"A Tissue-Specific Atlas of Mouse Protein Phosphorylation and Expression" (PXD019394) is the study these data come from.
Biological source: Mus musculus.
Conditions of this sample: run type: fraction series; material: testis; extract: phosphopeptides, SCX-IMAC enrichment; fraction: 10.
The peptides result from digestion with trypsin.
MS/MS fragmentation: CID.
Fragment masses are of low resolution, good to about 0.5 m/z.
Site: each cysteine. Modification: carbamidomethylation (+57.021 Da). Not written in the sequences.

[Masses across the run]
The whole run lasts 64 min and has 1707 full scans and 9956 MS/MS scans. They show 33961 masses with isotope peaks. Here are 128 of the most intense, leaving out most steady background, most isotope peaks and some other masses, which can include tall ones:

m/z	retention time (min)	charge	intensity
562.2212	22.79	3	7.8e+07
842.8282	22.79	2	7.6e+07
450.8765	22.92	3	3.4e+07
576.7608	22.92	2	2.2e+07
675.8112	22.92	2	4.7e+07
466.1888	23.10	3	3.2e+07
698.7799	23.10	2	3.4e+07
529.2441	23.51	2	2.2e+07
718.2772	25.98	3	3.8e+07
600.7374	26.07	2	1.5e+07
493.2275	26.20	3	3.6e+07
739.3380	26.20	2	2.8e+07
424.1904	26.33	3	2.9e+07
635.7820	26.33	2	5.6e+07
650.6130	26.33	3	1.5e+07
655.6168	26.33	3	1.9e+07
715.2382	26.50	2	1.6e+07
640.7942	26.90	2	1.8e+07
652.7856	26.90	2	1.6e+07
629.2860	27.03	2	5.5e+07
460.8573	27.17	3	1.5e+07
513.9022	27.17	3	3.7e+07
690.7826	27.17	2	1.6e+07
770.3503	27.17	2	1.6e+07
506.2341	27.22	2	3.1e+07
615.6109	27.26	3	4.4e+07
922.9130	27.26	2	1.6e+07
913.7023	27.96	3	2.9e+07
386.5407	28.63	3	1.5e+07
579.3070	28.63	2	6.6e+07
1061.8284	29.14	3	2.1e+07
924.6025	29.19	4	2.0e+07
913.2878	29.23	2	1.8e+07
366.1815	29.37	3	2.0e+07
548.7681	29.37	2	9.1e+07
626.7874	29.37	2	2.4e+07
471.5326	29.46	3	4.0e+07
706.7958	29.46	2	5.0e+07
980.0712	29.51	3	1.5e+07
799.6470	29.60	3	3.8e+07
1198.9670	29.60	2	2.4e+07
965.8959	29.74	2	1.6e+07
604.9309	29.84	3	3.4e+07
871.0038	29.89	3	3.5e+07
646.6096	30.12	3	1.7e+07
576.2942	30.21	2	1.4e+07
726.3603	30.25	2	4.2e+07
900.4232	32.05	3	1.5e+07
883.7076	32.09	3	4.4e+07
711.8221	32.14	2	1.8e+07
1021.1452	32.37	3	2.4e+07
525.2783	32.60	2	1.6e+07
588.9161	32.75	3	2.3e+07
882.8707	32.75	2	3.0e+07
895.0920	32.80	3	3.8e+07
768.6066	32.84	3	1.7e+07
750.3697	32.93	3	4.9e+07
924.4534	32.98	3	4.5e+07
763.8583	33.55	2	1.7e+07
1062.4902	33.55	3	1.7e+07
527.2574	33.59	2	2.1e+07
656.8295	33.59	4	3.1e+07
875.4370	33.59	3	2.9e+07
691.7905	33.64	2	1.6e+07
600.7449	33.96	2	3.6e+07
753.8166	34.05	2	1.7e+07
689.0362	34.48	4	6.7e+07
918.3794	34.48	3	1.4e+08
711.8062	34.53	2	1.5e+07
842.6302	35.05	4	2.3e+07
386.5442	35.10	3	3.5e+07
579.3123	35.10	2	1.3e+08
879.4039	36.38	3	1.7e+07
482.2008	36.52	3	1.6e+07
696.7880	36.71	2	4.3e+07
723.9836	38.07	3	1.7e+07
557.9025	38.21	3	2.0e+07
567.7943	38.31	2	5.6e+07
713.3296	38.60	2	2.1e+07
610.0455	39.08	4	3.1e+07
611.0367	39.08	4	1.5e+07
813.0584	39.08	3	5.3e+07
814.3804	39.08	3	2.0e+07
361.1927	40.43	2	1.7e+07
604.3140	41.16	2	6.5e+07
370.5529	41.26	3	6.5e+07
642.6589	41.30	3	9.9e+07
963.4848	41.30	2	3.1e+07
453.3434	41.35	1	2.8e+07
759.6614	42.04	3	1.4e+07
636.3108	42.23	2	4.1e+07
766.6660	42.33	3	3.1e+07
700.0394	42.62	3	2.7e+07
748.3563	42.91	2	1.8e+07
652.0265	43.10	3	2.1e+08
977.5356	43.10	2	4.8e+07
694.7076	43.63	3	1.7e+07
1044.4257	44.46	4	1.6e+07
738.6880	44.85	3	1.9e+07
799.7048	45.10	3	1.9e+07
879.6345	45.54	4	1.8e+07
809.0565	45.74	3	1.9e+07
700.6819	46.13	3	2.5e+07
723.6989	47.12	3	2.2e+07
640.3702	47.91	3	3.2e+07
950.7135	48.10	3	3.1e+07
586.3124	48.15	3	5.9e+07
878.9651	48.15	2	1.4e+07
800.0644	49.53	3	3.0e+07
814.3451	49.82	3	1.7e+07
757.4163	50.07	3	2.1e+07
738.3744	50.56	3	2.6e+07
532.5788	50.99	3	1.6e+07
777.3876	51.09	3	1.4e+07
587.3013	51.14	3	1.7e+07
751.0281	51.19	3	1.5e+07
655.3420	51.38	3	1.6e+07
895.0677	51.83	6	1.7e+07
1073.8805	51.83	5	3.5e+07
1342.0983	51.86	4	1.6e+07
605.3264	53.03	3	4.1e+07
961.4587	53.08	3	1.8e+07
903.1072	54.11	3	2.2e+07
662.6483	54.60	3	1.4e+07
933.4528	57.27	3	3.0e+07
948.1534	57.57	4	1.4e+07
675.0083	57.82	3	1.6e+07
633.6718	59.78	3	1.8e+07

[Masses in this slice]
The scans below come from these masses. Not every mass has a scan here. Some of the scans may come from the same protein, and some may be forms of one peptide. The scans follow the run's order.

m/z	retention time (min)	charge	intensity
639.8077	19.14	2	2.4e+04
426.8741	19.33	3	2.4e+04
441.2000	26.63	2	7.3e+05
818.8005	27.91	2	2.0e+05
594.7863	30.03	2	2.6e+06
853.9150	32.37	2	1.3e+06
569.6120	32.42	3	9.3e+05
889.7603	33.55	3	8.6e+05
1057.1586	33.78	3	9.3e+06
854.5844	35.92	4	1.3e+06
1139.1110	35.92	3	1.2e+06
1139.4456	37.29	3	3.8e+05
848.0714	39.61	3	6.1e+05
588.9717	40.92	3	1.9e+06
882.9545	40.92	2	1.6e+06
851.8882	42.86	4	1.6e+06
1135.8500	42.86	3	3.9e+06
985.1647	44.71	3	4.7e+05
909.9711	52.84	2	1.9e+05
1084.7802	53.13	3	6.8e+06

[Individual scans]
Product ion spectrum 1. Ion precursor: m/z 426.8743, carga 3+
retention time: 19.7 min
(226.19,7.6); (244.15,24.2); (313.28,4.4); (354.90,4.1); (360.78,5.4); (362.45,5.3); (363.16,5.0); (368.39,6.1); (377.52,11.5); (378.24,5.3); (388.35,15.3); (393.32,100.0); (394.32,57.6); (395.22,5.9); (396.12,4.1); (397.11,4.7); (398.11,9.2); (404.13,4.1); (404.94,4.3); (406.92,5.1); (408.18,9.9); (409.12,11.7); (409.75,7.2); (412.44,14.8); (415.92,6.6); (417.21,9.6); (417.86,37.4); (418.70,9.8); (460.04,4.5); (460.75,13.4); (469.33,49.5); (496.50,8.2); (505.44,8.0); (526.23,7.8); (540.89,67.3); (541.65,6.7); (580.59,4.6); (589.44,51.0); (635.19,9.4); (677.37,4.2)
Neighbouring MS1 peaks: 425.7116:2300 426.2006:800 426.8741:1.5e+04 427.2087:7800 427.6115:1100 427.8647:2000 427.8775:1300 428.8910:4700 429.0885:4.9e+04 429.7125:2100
Rank 1: TPAQQKVDS[Phospho]PK
Confidence: 98%
Alternative assignments: none close
Protein: Serine/threonine-protein kinase VRK2 (Vrk2, Q8BN21)
Interpreted peaks:
y2	244.15
b7++ or y6++	377.52
y10+++	393.32
b4	398.11
b9-H3PO4++	469.33
y8++	505.44
y9++	540.89
y10++	589.44

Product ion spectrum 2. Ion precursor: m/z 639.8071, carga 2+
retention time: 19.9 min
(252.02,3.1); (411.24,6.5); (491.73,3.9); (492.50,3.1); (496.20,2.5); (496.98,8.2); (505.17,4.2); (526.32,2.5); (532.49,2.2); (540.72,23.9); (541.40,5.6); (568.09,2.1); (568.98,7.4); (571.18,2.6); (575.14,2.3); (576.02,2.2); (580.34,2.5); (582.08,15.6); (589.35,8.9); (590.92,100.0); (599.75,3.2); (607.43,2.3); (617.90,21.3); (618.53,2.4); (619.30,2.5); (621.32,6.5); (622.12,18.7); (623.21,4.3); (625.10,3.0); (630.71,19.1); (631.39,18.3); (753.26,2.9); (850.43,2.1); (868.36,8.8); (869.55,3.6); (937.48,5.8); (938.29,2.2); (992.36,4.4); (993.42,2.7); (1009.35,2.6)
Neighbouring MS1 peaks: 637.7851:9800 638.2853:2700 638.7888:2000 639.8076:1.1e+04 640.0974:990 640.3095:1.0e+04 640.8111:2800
Same neutral mass as scan 1, at another charge and at about the same time. Shared peaks include that scan's y8++, y9++ and y10++.
Rank 1: TPAQQKVDS[Phospho]PK
Confidence: 99%
Alternative assignments: none close
Protein: Serine/threonine-protein kinase VRK2 (Vrk2, Q8BN21)
Interpreted peaks:
b3-H2O	252.02
y3	411.24
y9-H3PO4++	491.73
y8++	505.17
y9++	540.72
y10++	589.35
p-H3PO4++	590.92
y5	625.10
p-H2O++	630.71
b8-H2O	850.43
b8	868.36
b8 M+1	869.55
b9-H3PO4	937.48
b9-H3PO4 M+1	938.29
y8-NH3	992.36
y8-NH3 M+1	993.42
y8	1009.35

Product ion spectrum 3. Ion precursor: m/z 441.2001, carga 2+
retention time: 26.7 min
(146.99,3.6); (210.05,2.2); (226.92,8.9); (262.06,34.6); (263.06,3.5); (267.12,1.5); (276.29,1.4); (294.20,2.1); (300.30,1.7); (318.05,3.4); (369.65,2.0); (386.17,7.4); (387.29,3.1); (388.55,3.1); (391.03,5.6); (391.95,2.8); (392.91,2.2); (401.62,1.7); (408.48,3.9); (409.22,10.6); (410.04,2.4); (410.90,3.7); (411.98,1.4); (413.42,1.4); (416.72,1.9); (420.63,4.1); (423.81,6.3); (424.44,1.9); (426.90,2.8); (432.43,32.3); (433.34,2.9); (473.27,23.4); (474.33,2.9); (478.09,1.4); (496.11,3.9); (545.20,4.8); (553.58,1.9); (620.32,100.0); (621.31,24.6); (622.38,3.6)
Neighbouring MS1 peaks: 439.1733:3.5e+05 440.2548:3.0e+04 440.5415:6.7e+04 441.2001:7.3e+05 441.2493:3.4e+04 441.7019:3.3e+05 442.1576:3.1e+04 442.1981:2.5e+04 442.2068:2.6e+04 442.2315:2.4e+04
Rank 1: TCFSPNR
Confidence: 70%
Alternative assignments: other (confidence 30%)
Protein: Eukaryotic translation initiation factor 3 subunit F (Eif3f, Q9DCH4), if the peptide is right
Interpreted peaks:
b2	262.06
y3	386.17
b3	409.22
b3 M+1	410.04
p-H2O++	432.43
y4	473.27
y4 M+1	474.33
b4	496.11
y5	620.32
y5 M+1	621.31

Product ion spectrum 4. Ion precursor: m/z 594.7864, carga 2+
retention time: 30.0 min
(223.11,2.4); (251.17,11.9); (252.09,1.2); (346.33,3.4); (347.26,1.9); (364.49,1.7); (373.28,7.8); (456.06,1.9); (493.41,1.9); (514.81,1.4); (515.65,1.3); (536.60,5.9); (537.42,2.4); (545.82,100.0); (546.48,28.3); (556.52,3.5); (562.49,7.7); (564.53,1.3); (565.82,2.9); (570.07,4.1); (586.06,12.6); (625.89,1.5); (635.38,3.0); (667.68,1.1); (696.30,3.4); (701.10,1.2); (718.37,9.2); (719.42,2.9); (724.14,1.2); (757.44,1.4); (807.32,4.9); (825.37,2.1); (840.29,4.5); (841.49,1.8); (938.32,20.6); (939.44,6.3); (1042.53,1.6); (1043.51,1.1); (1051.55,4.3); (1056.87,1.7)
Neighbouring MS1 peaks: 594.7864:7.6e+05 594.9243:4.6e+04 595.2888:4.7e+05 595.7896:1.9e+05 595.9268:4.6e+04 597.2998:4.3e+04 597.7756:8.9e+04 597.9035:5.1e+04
Rank 1: HLLEAAT[Phospho]PEK
Confidence: 99%
Alternative assignments: none close
Protein: Meiotic recombination protein REC8 homolog (Rec8, Q8C5S7)
Interpreted peaks:
a2	223.11
b2	251.17
b3-H2O	346.33
y3	373.28
p-H3PO4++	545.82
p-H2O++	586.06
b6	635.38
y6	696.30
b7-H3PO4	718.37
b7-H3PO4 M+1	719.42
y7-H2O	807.32
y7	825.37
y8	938.32
y8 M+1	939.44
b9	1042.53
b9 M+1	1043.51
y9	1051.55

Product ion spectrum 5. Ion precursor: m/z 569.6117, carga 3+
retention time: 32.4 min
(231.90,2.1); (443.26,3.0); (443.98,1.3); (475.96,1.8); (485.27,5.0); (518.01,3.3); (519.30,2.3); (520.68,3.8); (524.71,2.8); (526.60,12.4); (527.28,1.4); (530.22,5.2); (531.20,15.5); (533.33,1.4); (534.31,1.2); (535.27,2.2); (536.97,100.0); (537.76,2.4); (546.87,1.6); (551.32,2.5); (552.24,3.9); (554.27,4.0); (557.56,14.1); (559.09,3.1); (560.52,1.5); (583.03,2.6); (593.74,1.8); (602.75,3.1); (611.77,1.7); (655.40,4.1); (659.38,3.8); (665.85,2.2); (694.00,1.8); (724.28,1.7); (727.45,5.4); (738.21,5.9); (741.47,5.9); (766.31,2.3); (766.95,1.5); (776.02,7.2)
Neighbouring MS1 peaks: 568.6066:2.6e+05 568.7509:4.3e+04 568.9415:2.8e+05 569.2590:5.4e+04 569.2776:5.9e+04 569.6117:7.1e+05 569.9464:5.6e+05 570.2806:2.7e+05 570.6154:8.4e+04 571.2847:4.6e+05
Rank 1: RVTNAIS[Phospho]PESSPGVGR
Confidence: 99%
Alternative assignments: none close
Protein: Pericentriolar material 1 protein (Pcm1, Q9R0L6)
Interpreted peaks:
y5	485.27
b10-H3PO4++	519.30
b9++	524.71
y10++	526.60
p-H3PO4+++	536.97
y6-H2O	554.27
b6	655.40
y7	659.38
y15++	776.02

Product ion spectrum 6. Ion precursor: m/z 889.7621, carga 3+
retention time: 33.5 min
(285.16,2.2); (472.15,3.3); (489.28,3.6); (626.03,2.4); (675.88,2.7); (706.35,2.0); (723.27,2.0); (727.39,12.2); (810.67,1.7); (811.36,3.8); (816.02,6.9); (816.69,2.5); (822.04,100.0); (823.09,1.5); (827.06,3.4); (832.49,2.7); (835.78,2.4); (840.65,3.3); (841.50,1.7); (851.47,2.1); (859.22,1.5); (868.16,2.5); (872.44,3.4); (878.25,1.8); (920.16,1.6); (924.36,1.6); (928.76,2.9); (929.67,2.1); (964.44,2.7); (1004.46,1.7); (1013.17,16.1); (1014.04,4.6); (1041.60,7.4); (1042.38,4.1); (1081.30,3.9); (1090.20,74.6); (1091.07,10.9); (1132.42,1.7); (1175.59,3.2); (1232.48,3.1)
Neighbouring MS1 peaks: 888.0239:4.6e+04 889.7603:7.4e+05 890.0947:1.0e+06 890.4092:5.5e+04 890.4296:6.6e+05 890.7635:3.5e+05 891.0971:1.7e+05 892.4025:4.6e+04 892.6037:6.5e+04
Rank 1: GFP[Oxidation]GNPGPP[Oxidation]GSPGAAGHQGAIGSP[Oxidation]GPAGPR
Confidence: 30%
Alternative assignments: other (confidence 70%)
Protein: Collagen alpha-1(III) chain (Col3a1, P08121), if the peptide is right
Interpreted peaks:
b5-NH3	472.15
b5	489.28
y25+++	727.39
y9	811.36
y28+++	822.04
y19-H2O++	827.06
y19++	835.78
b20++	872.44
y22++	964.44
y23++	1013.17
y24++	1041.60
y25++	1090.20
y27++	1175.59

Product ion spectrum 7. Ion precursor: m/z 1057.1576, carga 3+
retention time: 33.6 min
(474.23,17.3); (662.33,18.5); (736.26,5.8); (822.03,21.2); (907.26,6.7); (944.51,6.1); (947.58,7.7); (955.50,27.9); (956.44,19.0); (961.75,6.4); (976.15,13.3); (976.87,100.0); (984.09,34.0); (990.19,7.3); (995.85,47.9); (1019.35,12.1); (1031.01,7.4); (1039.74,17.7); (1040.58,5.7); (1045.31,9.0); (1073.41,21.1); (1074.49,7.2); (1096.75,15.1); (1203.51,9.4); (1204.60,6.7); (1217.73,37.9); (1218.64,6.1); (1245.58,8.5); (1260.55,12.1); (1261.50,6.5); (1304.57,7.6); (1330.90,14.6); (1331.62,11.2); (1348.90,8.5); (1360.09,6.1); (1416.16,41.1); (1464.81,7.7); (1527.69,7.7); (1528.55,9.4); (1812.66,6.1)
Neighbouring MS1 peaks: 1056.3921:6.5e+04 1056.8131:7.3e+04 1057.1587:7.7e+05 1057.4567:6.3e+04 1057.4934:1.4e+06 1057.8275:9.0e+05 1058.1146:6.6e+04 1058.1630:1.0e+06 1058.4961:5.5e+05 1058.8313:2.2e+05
Rank 1: GGAGPP[Oxidation]GPEGGKGPAGPP[Oxidation]GPP[Oxidation]GASGSP[Oxidation]GLQGMP[Oxidation]GER
Confidence: 35%
Alternative assignments: other (confidence 65%)
Protein: Collagen alpha-1(III) chain (Col3a1, P08121), if the peptide is right
Interpreted peaks:
y4	474.23
y6	662.33
b9	736.26
y17++	822.03
y19++	907.26
y20++	955.50
b24++	976.87
y21++	984.09
y33+++	995.85
y22++ or y34+++	1019.35
y10	1073.41
y10 M+1	1074.49
y24++ or b27-H2O++	1096.75
b15	1203.51
b15 M+1	1204.60
y27++	1217.73
b30-H2O++	1245.58
b16	1260.55
b16 M+1	1261.50
y13	1304.57
y29++	1330.90
b32++	1348.90
y34++ or y16-NH3	1528.55
y19	1812.66

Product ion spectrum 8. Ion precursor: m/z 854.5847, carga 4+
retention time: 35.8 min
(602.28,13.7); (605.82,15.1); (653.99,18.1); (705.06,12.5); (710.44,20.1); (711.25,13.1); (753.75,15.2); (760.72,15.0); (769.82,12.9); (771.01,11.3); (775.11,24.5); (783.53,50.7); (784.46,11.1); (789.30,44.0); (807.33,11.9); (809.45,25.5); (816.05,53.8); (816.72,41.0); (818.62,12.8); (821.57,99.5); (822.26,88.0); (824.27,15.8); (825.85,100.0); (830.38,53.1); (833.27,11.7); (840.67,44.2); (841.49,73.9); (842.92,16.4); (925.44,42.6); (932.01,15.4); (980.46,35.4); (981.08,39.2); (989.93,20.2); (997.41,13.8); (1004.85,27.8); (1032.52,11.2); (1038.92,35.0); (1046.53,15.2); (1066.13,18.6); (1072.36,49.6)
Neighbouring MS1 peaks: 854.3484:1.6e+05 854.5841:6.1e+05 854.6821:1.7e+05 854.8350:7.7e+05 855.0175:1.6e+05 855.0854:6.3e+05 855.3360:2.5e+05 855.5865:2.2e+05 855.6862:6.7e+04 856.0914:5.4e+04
Rank 1: SNTTCDGDKESEIEDVET[Phospho]DSGNS[Phospho]PEDLRR
Confidence: 55%
Alternative assignments: SNTTCDGDKESEIEDVETDS[Phospho]GNS[Phospho]PEDLRR (confidence 25%); SNTTCDGDKESEIEDVET[Phospho]DS[Phospho]GNSPEDLRR (confidence 10%)
Protein: Mesoderm induction early response protein 3 (Mier3, Q3UHF3)
Interpreted peaks, taking the likeliest candidate:
y10++	605.82
y12++	753.75
p-H3PO4++++	830.38
b8-H2O	833.27
b15++	841.49
y15++	925.44
y16++	989.93
y27+++	1072.36

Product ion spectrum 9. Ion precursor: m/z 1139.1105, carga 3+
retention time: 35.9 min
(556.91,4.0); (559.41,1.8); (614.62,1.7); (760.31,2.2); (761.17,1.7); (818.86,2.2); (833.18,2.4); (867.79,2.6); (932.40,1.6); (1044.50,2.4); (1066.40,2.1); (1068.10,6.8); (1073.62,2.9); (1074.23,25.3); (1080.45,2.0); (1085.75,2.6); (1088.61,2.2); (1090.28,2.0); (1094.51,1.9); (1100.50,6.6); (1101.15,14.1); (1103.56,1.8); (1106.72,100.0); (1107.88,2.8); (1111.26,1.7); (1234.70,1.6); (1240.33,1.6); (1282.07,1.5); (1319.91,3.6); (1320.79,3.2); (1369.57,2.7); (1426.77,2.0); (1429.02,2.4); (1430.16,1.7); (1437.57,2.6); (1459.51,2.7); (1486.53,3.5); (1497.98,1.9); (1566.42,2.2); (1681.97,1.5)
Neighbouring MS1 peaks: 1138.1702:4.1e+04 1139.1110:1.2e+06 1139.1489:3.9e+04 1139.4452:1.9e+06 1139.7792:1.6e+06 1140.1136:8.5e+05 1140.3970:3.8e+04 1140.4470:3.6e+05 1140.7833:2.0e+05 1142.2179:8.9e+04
Rank 1: SNTTCDGDKESEIEDVET[Phospho]DSGNS[Phospho]PEDLRR
Confidence: 60%
Alternative assignments: SNTTCDGDKESEIEDVETDS[Phospho]GNS[Phospho]PEDLRR (confidence 20%); SNTTCDGDKESEIEDVET[Phospho]DS[Phospho]GNSPEDLRR (confidence 10%); other (confidence 10%)
Protein: Mesoderm induction early response protein 3 (Mier3, Q3UHF3)
Interpreted peaks, taking the likeliest candidate:
y10-H3PO4++	556.91
b8-H2O	833.18
y14++	867.79
y8	1066.40
p-H3PO4+++	1106.72
y23-H3PO4++	1319.91
y24++	1426.77
b25++	1429.02
b26++	1486.53
b14	1566.42

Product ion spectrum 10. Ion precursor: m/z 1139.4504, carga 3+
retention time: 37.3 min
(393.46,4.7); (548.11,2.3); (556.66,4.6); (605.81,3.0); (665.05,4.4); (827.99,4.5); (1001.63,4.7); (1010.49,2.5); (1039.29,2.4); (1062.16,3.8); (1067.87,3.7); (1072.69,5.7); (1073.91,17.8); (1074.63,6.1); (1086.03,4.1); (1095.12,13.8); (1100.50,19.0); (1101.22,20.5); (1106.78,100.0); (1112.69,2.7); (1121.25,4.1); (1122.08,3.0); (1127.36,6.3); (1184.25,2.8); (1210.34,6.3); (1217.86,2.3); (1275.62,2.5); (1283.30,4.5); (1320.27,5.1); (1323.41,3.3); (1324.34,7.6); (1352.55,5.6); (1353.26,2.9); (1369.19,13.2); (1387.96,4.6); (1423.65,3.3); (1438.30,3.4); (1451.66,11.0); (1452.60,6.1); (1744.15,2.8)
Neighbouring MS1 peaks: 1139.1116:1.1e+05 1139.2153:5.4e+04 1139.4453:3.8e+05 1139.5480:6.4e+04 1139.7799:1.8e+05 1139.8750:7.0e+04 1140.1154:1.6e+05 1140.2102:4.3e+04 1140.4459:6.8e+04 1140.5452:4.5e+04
Rank 1: SNTTCDGDKES[Phospho]EIEDVETDSGNS[Phospho]PEDLRR isolated at M+1
Confidence: 55%
Alternative assignments: SNTTCDGDKES[Phospho]EIEDVETDS[Phospho]GNSPEDLRR isolated at M+1 (confidence 20%); other (confidence 25%)
Protein: Mesoderm induction early response protein 3 (Mier3, Q3UHF3), if the peptide is right
Interpreted peaks, taking the likeliest candidate:
y6++	393.46
y10-H3PO4++	556.66
y10++	605.81
y12-H3PO4++	665.05
y14++	827.99
y18-H2O++	1062.16
p-H3PO4+++	1106.78
y10-H3PO4	1112.69
b11	1275.62
y21++	1283.30
y23-H3PO4++	1320.27
y23++	1369.19

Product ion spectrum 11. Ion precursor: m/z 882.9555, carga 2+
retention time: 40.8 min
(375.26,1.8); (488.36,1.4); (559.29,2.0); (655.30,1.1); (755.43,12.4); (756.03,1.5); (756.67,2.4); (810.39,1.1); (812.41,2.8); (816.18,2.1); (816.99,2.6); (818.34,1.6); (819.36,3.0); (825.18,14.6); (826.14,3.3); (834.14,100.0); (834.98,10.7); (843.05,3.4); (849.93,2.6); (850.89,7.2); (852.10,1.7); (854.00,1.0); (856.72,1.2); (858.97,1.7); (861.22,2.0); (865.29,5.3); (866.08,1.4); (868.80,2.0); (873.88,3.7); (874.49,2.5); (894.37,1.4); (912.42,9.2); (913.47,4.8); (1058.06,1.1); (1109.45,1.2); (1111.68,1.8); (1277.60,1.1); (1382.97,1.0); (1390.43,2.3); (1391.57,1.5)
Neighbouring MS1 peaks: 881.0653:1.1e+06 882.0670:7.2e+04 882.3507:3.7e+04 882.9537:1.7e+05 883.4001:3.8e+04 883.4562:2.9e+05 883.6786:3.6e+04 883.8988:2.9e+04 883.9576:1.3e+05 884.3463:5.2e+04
Rank 1: RQGLAETSS[Phospho]PVAISLR
Confidence: 90%
Alternative assignments: RQGLAETS[Phospho]SPVAISLR (confidence 5%)
Protein: Pericentriolar material 1 protein (Pcm1, Q9R0L6)
Interpreted peaks, taking the likeliest candidate:
y7	755.43
b8-H2O	825.18
b8-H2O M+1	826.14
p-H3PO4++	834.14
p-H2O++	873.88
b9-H3PO4	912.42
b9-H3PO4 M+1	913.47
b13	1390.43
b13 M+1	1391.57

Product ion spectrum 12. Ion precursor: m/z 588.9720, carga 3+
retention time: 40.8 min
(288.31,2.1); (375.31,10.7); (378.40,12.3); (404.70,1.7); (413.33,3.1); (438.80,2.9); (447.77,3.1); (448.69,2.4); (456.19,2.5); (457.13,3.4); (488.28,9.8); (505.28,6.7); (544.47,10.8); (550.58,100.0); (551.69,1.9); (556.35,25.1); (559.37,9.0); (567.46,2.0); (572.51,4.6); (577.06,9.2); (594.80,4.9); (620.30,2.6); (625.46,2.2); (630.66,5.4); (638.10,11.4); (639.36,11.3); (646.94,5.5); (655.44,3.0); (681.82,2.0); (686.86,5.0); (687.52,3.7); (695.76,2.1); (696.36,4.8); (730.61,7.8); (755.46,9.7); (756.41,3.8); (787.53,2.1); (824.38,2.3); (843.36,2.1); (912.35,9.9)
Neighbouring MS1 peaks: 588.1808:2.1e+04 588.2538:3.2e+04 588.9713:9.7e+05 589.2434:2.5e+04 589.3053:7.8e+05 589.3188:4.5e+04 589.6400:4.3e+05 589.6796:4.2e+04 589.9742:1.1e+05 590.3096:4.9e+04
Rank 1: RQGLAETSS[Phospho]PVAISLR
Confidence: 90%
Alternative assignments: RQGLAETS[Phospho]SPVAISLR (confidence 10%)
Protein: Pericentriolar material 1 protein (Pcm1, Q9R0L6)
Interpreted peaks, taking the likeliest candidate:
y2	288.31
y3	375.31
y7++	378.40
y4	488.28
y5	559.37
b11-H2O++	594.80
y11++	620.30
b12++	639.36
b6	655.44
b13-H2O++	686.86
b13++	695.76
y7	755.46
b8	843.36

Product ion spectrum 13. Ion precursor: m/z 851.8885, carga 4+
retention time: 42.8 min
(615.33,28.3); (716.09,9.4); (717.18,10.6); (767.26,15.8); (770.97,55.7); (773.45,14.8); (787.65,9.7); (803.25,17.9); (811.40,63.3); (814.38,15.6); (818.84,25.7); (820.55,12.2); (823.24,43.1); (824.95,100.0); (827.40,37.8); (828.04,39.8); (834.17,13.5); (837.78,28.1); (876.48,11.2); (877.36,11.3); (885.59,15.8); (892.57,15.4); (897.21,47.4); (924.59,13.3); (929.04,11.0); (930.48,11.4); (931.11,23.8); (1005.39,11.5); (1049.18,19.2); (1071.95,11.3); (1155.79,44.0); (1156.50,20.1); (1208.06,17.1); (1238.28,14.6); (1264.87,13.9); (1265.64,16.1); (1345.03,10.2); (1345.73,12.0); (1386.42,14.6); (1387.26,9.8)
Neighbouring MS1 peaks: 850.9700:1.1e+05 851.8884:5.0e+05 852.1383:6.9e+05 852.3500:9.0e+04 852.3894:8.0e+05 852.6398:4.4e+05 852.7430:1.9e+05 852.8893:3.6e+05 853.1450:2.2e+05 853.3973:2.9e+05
Rank 1: RQGLAETSSPVAIS[Phospho]LRSDGS[Phospho]ENLCTPQQSR
Confidence: 10%
Alternative assignments: RQGLAETSSPVAISLRS[Phospho]DGS[Phospho]ENLCTPQQSR (confidence 10%); RQGLAETSSPVAIS[Phospho]LRS[Phospho]DGSENLCTPQQSR (confidence 5%); RQGLAETSS[Phospho]PVAISLRSDGS[Phospho]ENLCTPQQSR (confidence 5%); other (confidence 70%)
Protein: Pericentriolar material 1 protein (Pcm1, Q9R0L6), if the peptide is right
Interpreted peaks, taking the likeliest candidate:
y5	615.33
b23-H3PO4+++	811.40
b16-H3PO4++	824.95
p-H3PO4++++	827.40
y7	876.48
b24+++	897.21
b9	930.48
y21++	1238.28
b24++	1345.03

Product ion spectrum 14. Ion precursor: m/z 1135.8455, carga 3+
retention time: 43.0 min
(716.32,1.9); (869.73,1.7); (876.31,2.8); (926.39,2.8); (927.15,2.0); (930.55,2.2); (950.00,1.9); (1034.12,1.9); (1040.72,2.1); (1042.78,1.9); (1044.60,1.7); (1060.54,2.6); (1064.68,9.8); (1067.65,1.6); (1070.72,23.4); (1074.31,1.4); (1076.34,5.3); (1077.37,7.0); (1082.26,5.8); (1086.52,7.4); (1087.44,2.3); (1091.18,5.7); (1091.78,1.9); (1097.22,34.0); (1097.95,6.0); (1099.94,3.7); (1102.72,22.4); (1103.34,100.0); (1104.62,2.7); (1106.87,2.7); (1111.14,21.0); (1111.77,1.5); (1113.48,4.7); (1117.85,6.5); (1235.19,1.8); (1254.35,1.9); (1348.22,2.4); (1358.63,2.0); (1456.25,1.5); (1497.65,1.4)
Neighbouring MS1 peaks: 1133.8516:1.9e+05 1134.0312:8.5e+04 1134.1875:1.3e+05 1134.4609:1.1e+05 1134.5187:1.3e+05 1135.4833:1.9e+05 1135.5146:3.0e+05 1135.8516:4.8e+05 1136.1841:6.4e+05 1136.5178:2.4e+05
Rank 1: RQGLAETSS[Phospho]PVAISLRSDGS[Phospho]ENLCTPQQSR isolated at M+1
Confidence: 15%
Alternative assignments: RQGLAETSSPVAISLRS[Phospho]DGS[Phospho]ENLCTPQQSR isolated at M+1 (confidence 10%); RQGLAETSSPVAIS[Phospho]LRSDGS[Phospho]ENLCTPQQSR isolated at M+1 (confidence 5%); other (confidence 70%)
Protein: Pericentriolar material 1 protein (Pcm1, Q9R0L6), if the peptide is right
Interpreted peaks, taking the likeliest candidate:
y7	876.31
b18-H3PO4++	926.39
b26-H3PO4+++	930.55
y18++	1064.68
y9-NH3	1086.52
y9-NH3 M+1	1087.44
y19-H2O++	1091.18
y19++	1099.94
b21-H3PO4++	1102.72
y12-H3PO4	1358.63

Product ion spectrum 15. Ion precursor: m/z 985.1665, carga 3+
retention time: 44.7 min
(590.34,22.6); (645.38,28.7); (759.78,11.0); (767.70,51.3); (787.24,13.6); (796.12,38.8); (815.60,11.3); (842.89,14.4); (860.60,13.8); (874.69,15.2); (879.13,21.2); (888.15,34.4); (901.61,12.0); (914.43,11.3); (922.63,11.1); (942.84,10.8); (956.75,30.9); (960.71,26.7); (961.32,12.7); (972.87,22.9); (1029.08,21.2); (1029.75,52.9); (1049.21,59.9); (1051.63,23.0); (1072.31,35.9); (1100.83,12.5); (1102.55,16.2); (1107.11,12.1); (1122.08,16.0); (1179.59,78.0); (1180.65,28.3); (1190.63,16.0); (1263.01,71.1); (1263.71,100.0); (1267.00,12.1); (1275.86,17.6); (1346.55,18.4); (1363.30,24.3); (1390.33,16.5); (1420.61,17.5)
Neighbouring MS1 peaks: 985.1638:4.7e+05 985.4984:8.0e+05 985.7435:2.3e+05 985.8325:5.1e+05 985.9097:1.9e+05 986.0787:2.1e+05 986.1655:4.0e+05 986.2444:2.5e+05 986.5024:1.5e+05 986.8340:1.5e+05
Rank 1: GDAGQPGEKGPP[Oxidation]GAQGPP[Oxidation]GSPGPLGIAGLTGAR
Confidence: 20%
Alternative assignments: GDAGQP[Oxidation]GEKGPPGAQGPP[Oxidation]GSPGPLGIAGLTGAR (confidence 15%); other (confidence 65%)
Protein: Collagen alpha-1(III) chain (Col3a1, P08121), if the peptide is right
Interpreted peaks, taking the likeliest candidate:
y13++	590.34
y7	645.38
b17++	759.78
y17++	767.70
y18++	796.12
y9 or b18++	815.60
b20++	888.15
y23++	1029.08
y25++	1122.08
y13	1179.59
y13 M+1	1180.65
b27++	1190.63
y28++	1263.01
b29++	1275.86
b15-NH3 or y30-H2O++	1346.55
b32++	1390.33
b16	1420.61

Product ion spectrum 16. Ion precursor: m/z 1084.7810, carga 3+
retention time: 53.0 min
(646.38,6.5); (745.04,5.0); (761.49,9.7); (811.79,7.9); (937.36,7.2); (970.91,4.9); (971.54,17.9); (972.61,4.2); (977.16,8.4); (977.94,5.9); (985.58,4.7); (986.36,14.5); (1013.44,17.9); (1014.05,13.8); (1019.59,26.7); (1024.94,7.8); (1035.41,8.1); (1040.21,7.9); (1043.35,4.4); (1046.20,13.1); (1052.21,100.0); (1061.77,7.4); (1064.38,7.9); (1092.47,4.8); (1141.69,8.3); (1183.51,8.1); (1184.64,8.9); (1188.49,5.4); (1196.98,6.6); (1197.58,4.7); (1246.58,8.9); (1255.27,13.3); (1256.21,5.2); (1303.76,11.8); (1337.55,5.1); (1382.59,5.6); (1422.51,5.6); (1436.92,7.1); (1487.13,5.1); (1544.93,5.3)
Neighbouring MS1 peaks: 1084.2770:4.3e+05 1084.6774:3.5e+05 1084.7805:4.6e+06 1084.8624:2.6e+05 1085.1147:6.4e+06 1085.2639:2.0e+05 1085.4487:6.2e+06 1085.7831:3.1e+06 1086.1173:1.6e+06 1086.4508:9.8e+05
Rank 1: RRQFDEESLES[Phospho]FS[Phospho]S[Phospho]MPDPIDPTTVTK
Confidence: 15%
Alternative assignments: RRQFDEES[Phospho]LES[Phospho]FS[Phospho]SMPDPIDPTTVTK (confidence 15%); RRQFDEES[Phospho]LES[Phospho]FSS[Phospho]MPDPIDPTTVTK (confidence 15%); RRQFDEES[Phospho]LESFS[Phospho]S[Phospho]MPDPIDPTTVTK (confidence 10%); other (confidence 45%)
Protein: Pericentriolar material 1 protein (Pcm1, Q9R0L6), if the peptide is right
Interpreted peaks, taking the likeliest candidate:
y6	646.38
y7	761.49
y9	971.54
y9 M+1	972.61
b15-H3PO4++	986.36
y17++	1046.20
p-H3PO4+++	1052.21
b17-H3PO4++	1092.47
b17++	1141.69
y11	1183.51
b19-H3PO4++	1197.58
b19++	1246.58
b20-H3PO4++	1255.27
b21-H3PO4++	1303.76

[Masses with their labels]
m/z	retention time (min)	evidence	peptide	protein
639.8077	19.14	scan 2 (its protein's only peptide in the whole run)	TPAQQKVDS[Phospho]PK	Vrk2 (rests on one peptide)
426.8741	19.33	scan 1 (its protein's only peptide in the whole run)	TPAQQKVDS[Phospho]PK	Vrk2 (rests on one peptide)
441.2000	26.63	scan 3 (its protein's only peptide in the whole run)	TCFSPNR (uncertain)	Eif3f, if the peptide is right (rests on one peptide)
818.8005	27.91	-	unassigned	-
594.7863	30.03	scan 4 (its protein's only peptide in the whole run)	HLLEAAT[Phospho]PEK	Rec8 (rests on one peptide)
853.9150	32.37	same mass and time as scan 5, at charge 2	RVTNAIS[Phospho]PESSPGVGR	Pcm1
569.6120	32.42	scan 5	RVTNAIS[Phospho]PESSPGVGR	Pcm1
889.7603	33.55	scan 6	GFP[Oxidation]GNPGPP[Oxidation]GSPGAAGHQGAIGSP[Oxidation]GPAGPR (only a guess)	Col3a1, if the peptide is right
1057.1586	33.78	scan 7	GGAGPP[Oxidation]GPEGGKGPAGPP[Oxidation]GPP[Oxidation]GASGSP[Oxidation]GLQGMP[Oxidation]GER (only a guess)	Col3a1, if the peptide is right
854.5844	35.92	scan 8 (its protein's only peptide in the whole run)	SNTTCDGDKESEIEDVET[Phospho]DSGNS[Phospho]PEDLRR (site uncertain)	Mier3 (rests on one peptide)
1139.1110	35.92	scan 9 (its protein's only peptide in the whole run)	SNTTCDGDKESEIEDVET[Phospho]DSGNS[Phospho]PEDLRR (site uncertain)	Mier3 (rests on one peptide)
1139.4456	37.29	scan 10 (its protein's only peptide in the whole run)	SNTTCDGDKES[Phospho]EIEDVETDSGNS[Phospho]PEDLRR isolated at M+1 (uncertain)	Mier3, if the peptide is right (rests on one peptide)
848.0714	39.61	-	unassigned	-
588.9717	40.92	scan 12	RQGLAETSS[Phospho]PVAISLR (site uncertain)	Pcm1
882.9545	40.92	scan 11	RQGLAETSS[Phospho]PVAISLR (site uncertain)	Pcm1
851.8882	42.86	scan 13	RQGLAETSSPVAIS[Phospho]LRSDGS[Phospho]ENLCTPQQSR (only a guess)	Pcm1, if the peptide is right
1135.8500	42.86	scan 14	RQGLAETSS[Phospho]PVAISLRSDGS[Phospho]ENLCTPQQSR isolated at M+1 (only a guess)	Pcm1, if the peptide is right
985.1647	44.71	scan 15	GDAGQPGEKGPP[Oxidation]GAQGPP[Oxidation]GSPGPLGIAGLTGAR (only a guess)	Col3a1, if the peptide is right
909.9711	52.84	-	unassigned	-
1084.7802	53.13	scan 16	RRQFDEESLES[Phospho]FS[Phospho]S[Phospho]MPDPIDPTTVTK (only a guess)	Pcm1, if the peptide is right

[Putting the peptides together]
- Scans 5, 11 and 12: 2 peptides of Pericentriolar material 1 protein (Pcm1, Q9R0L6). These scans cover residues 59-74 and 851-866 of its 2025 residues. Scans 13, 14 and 16 may belong here too.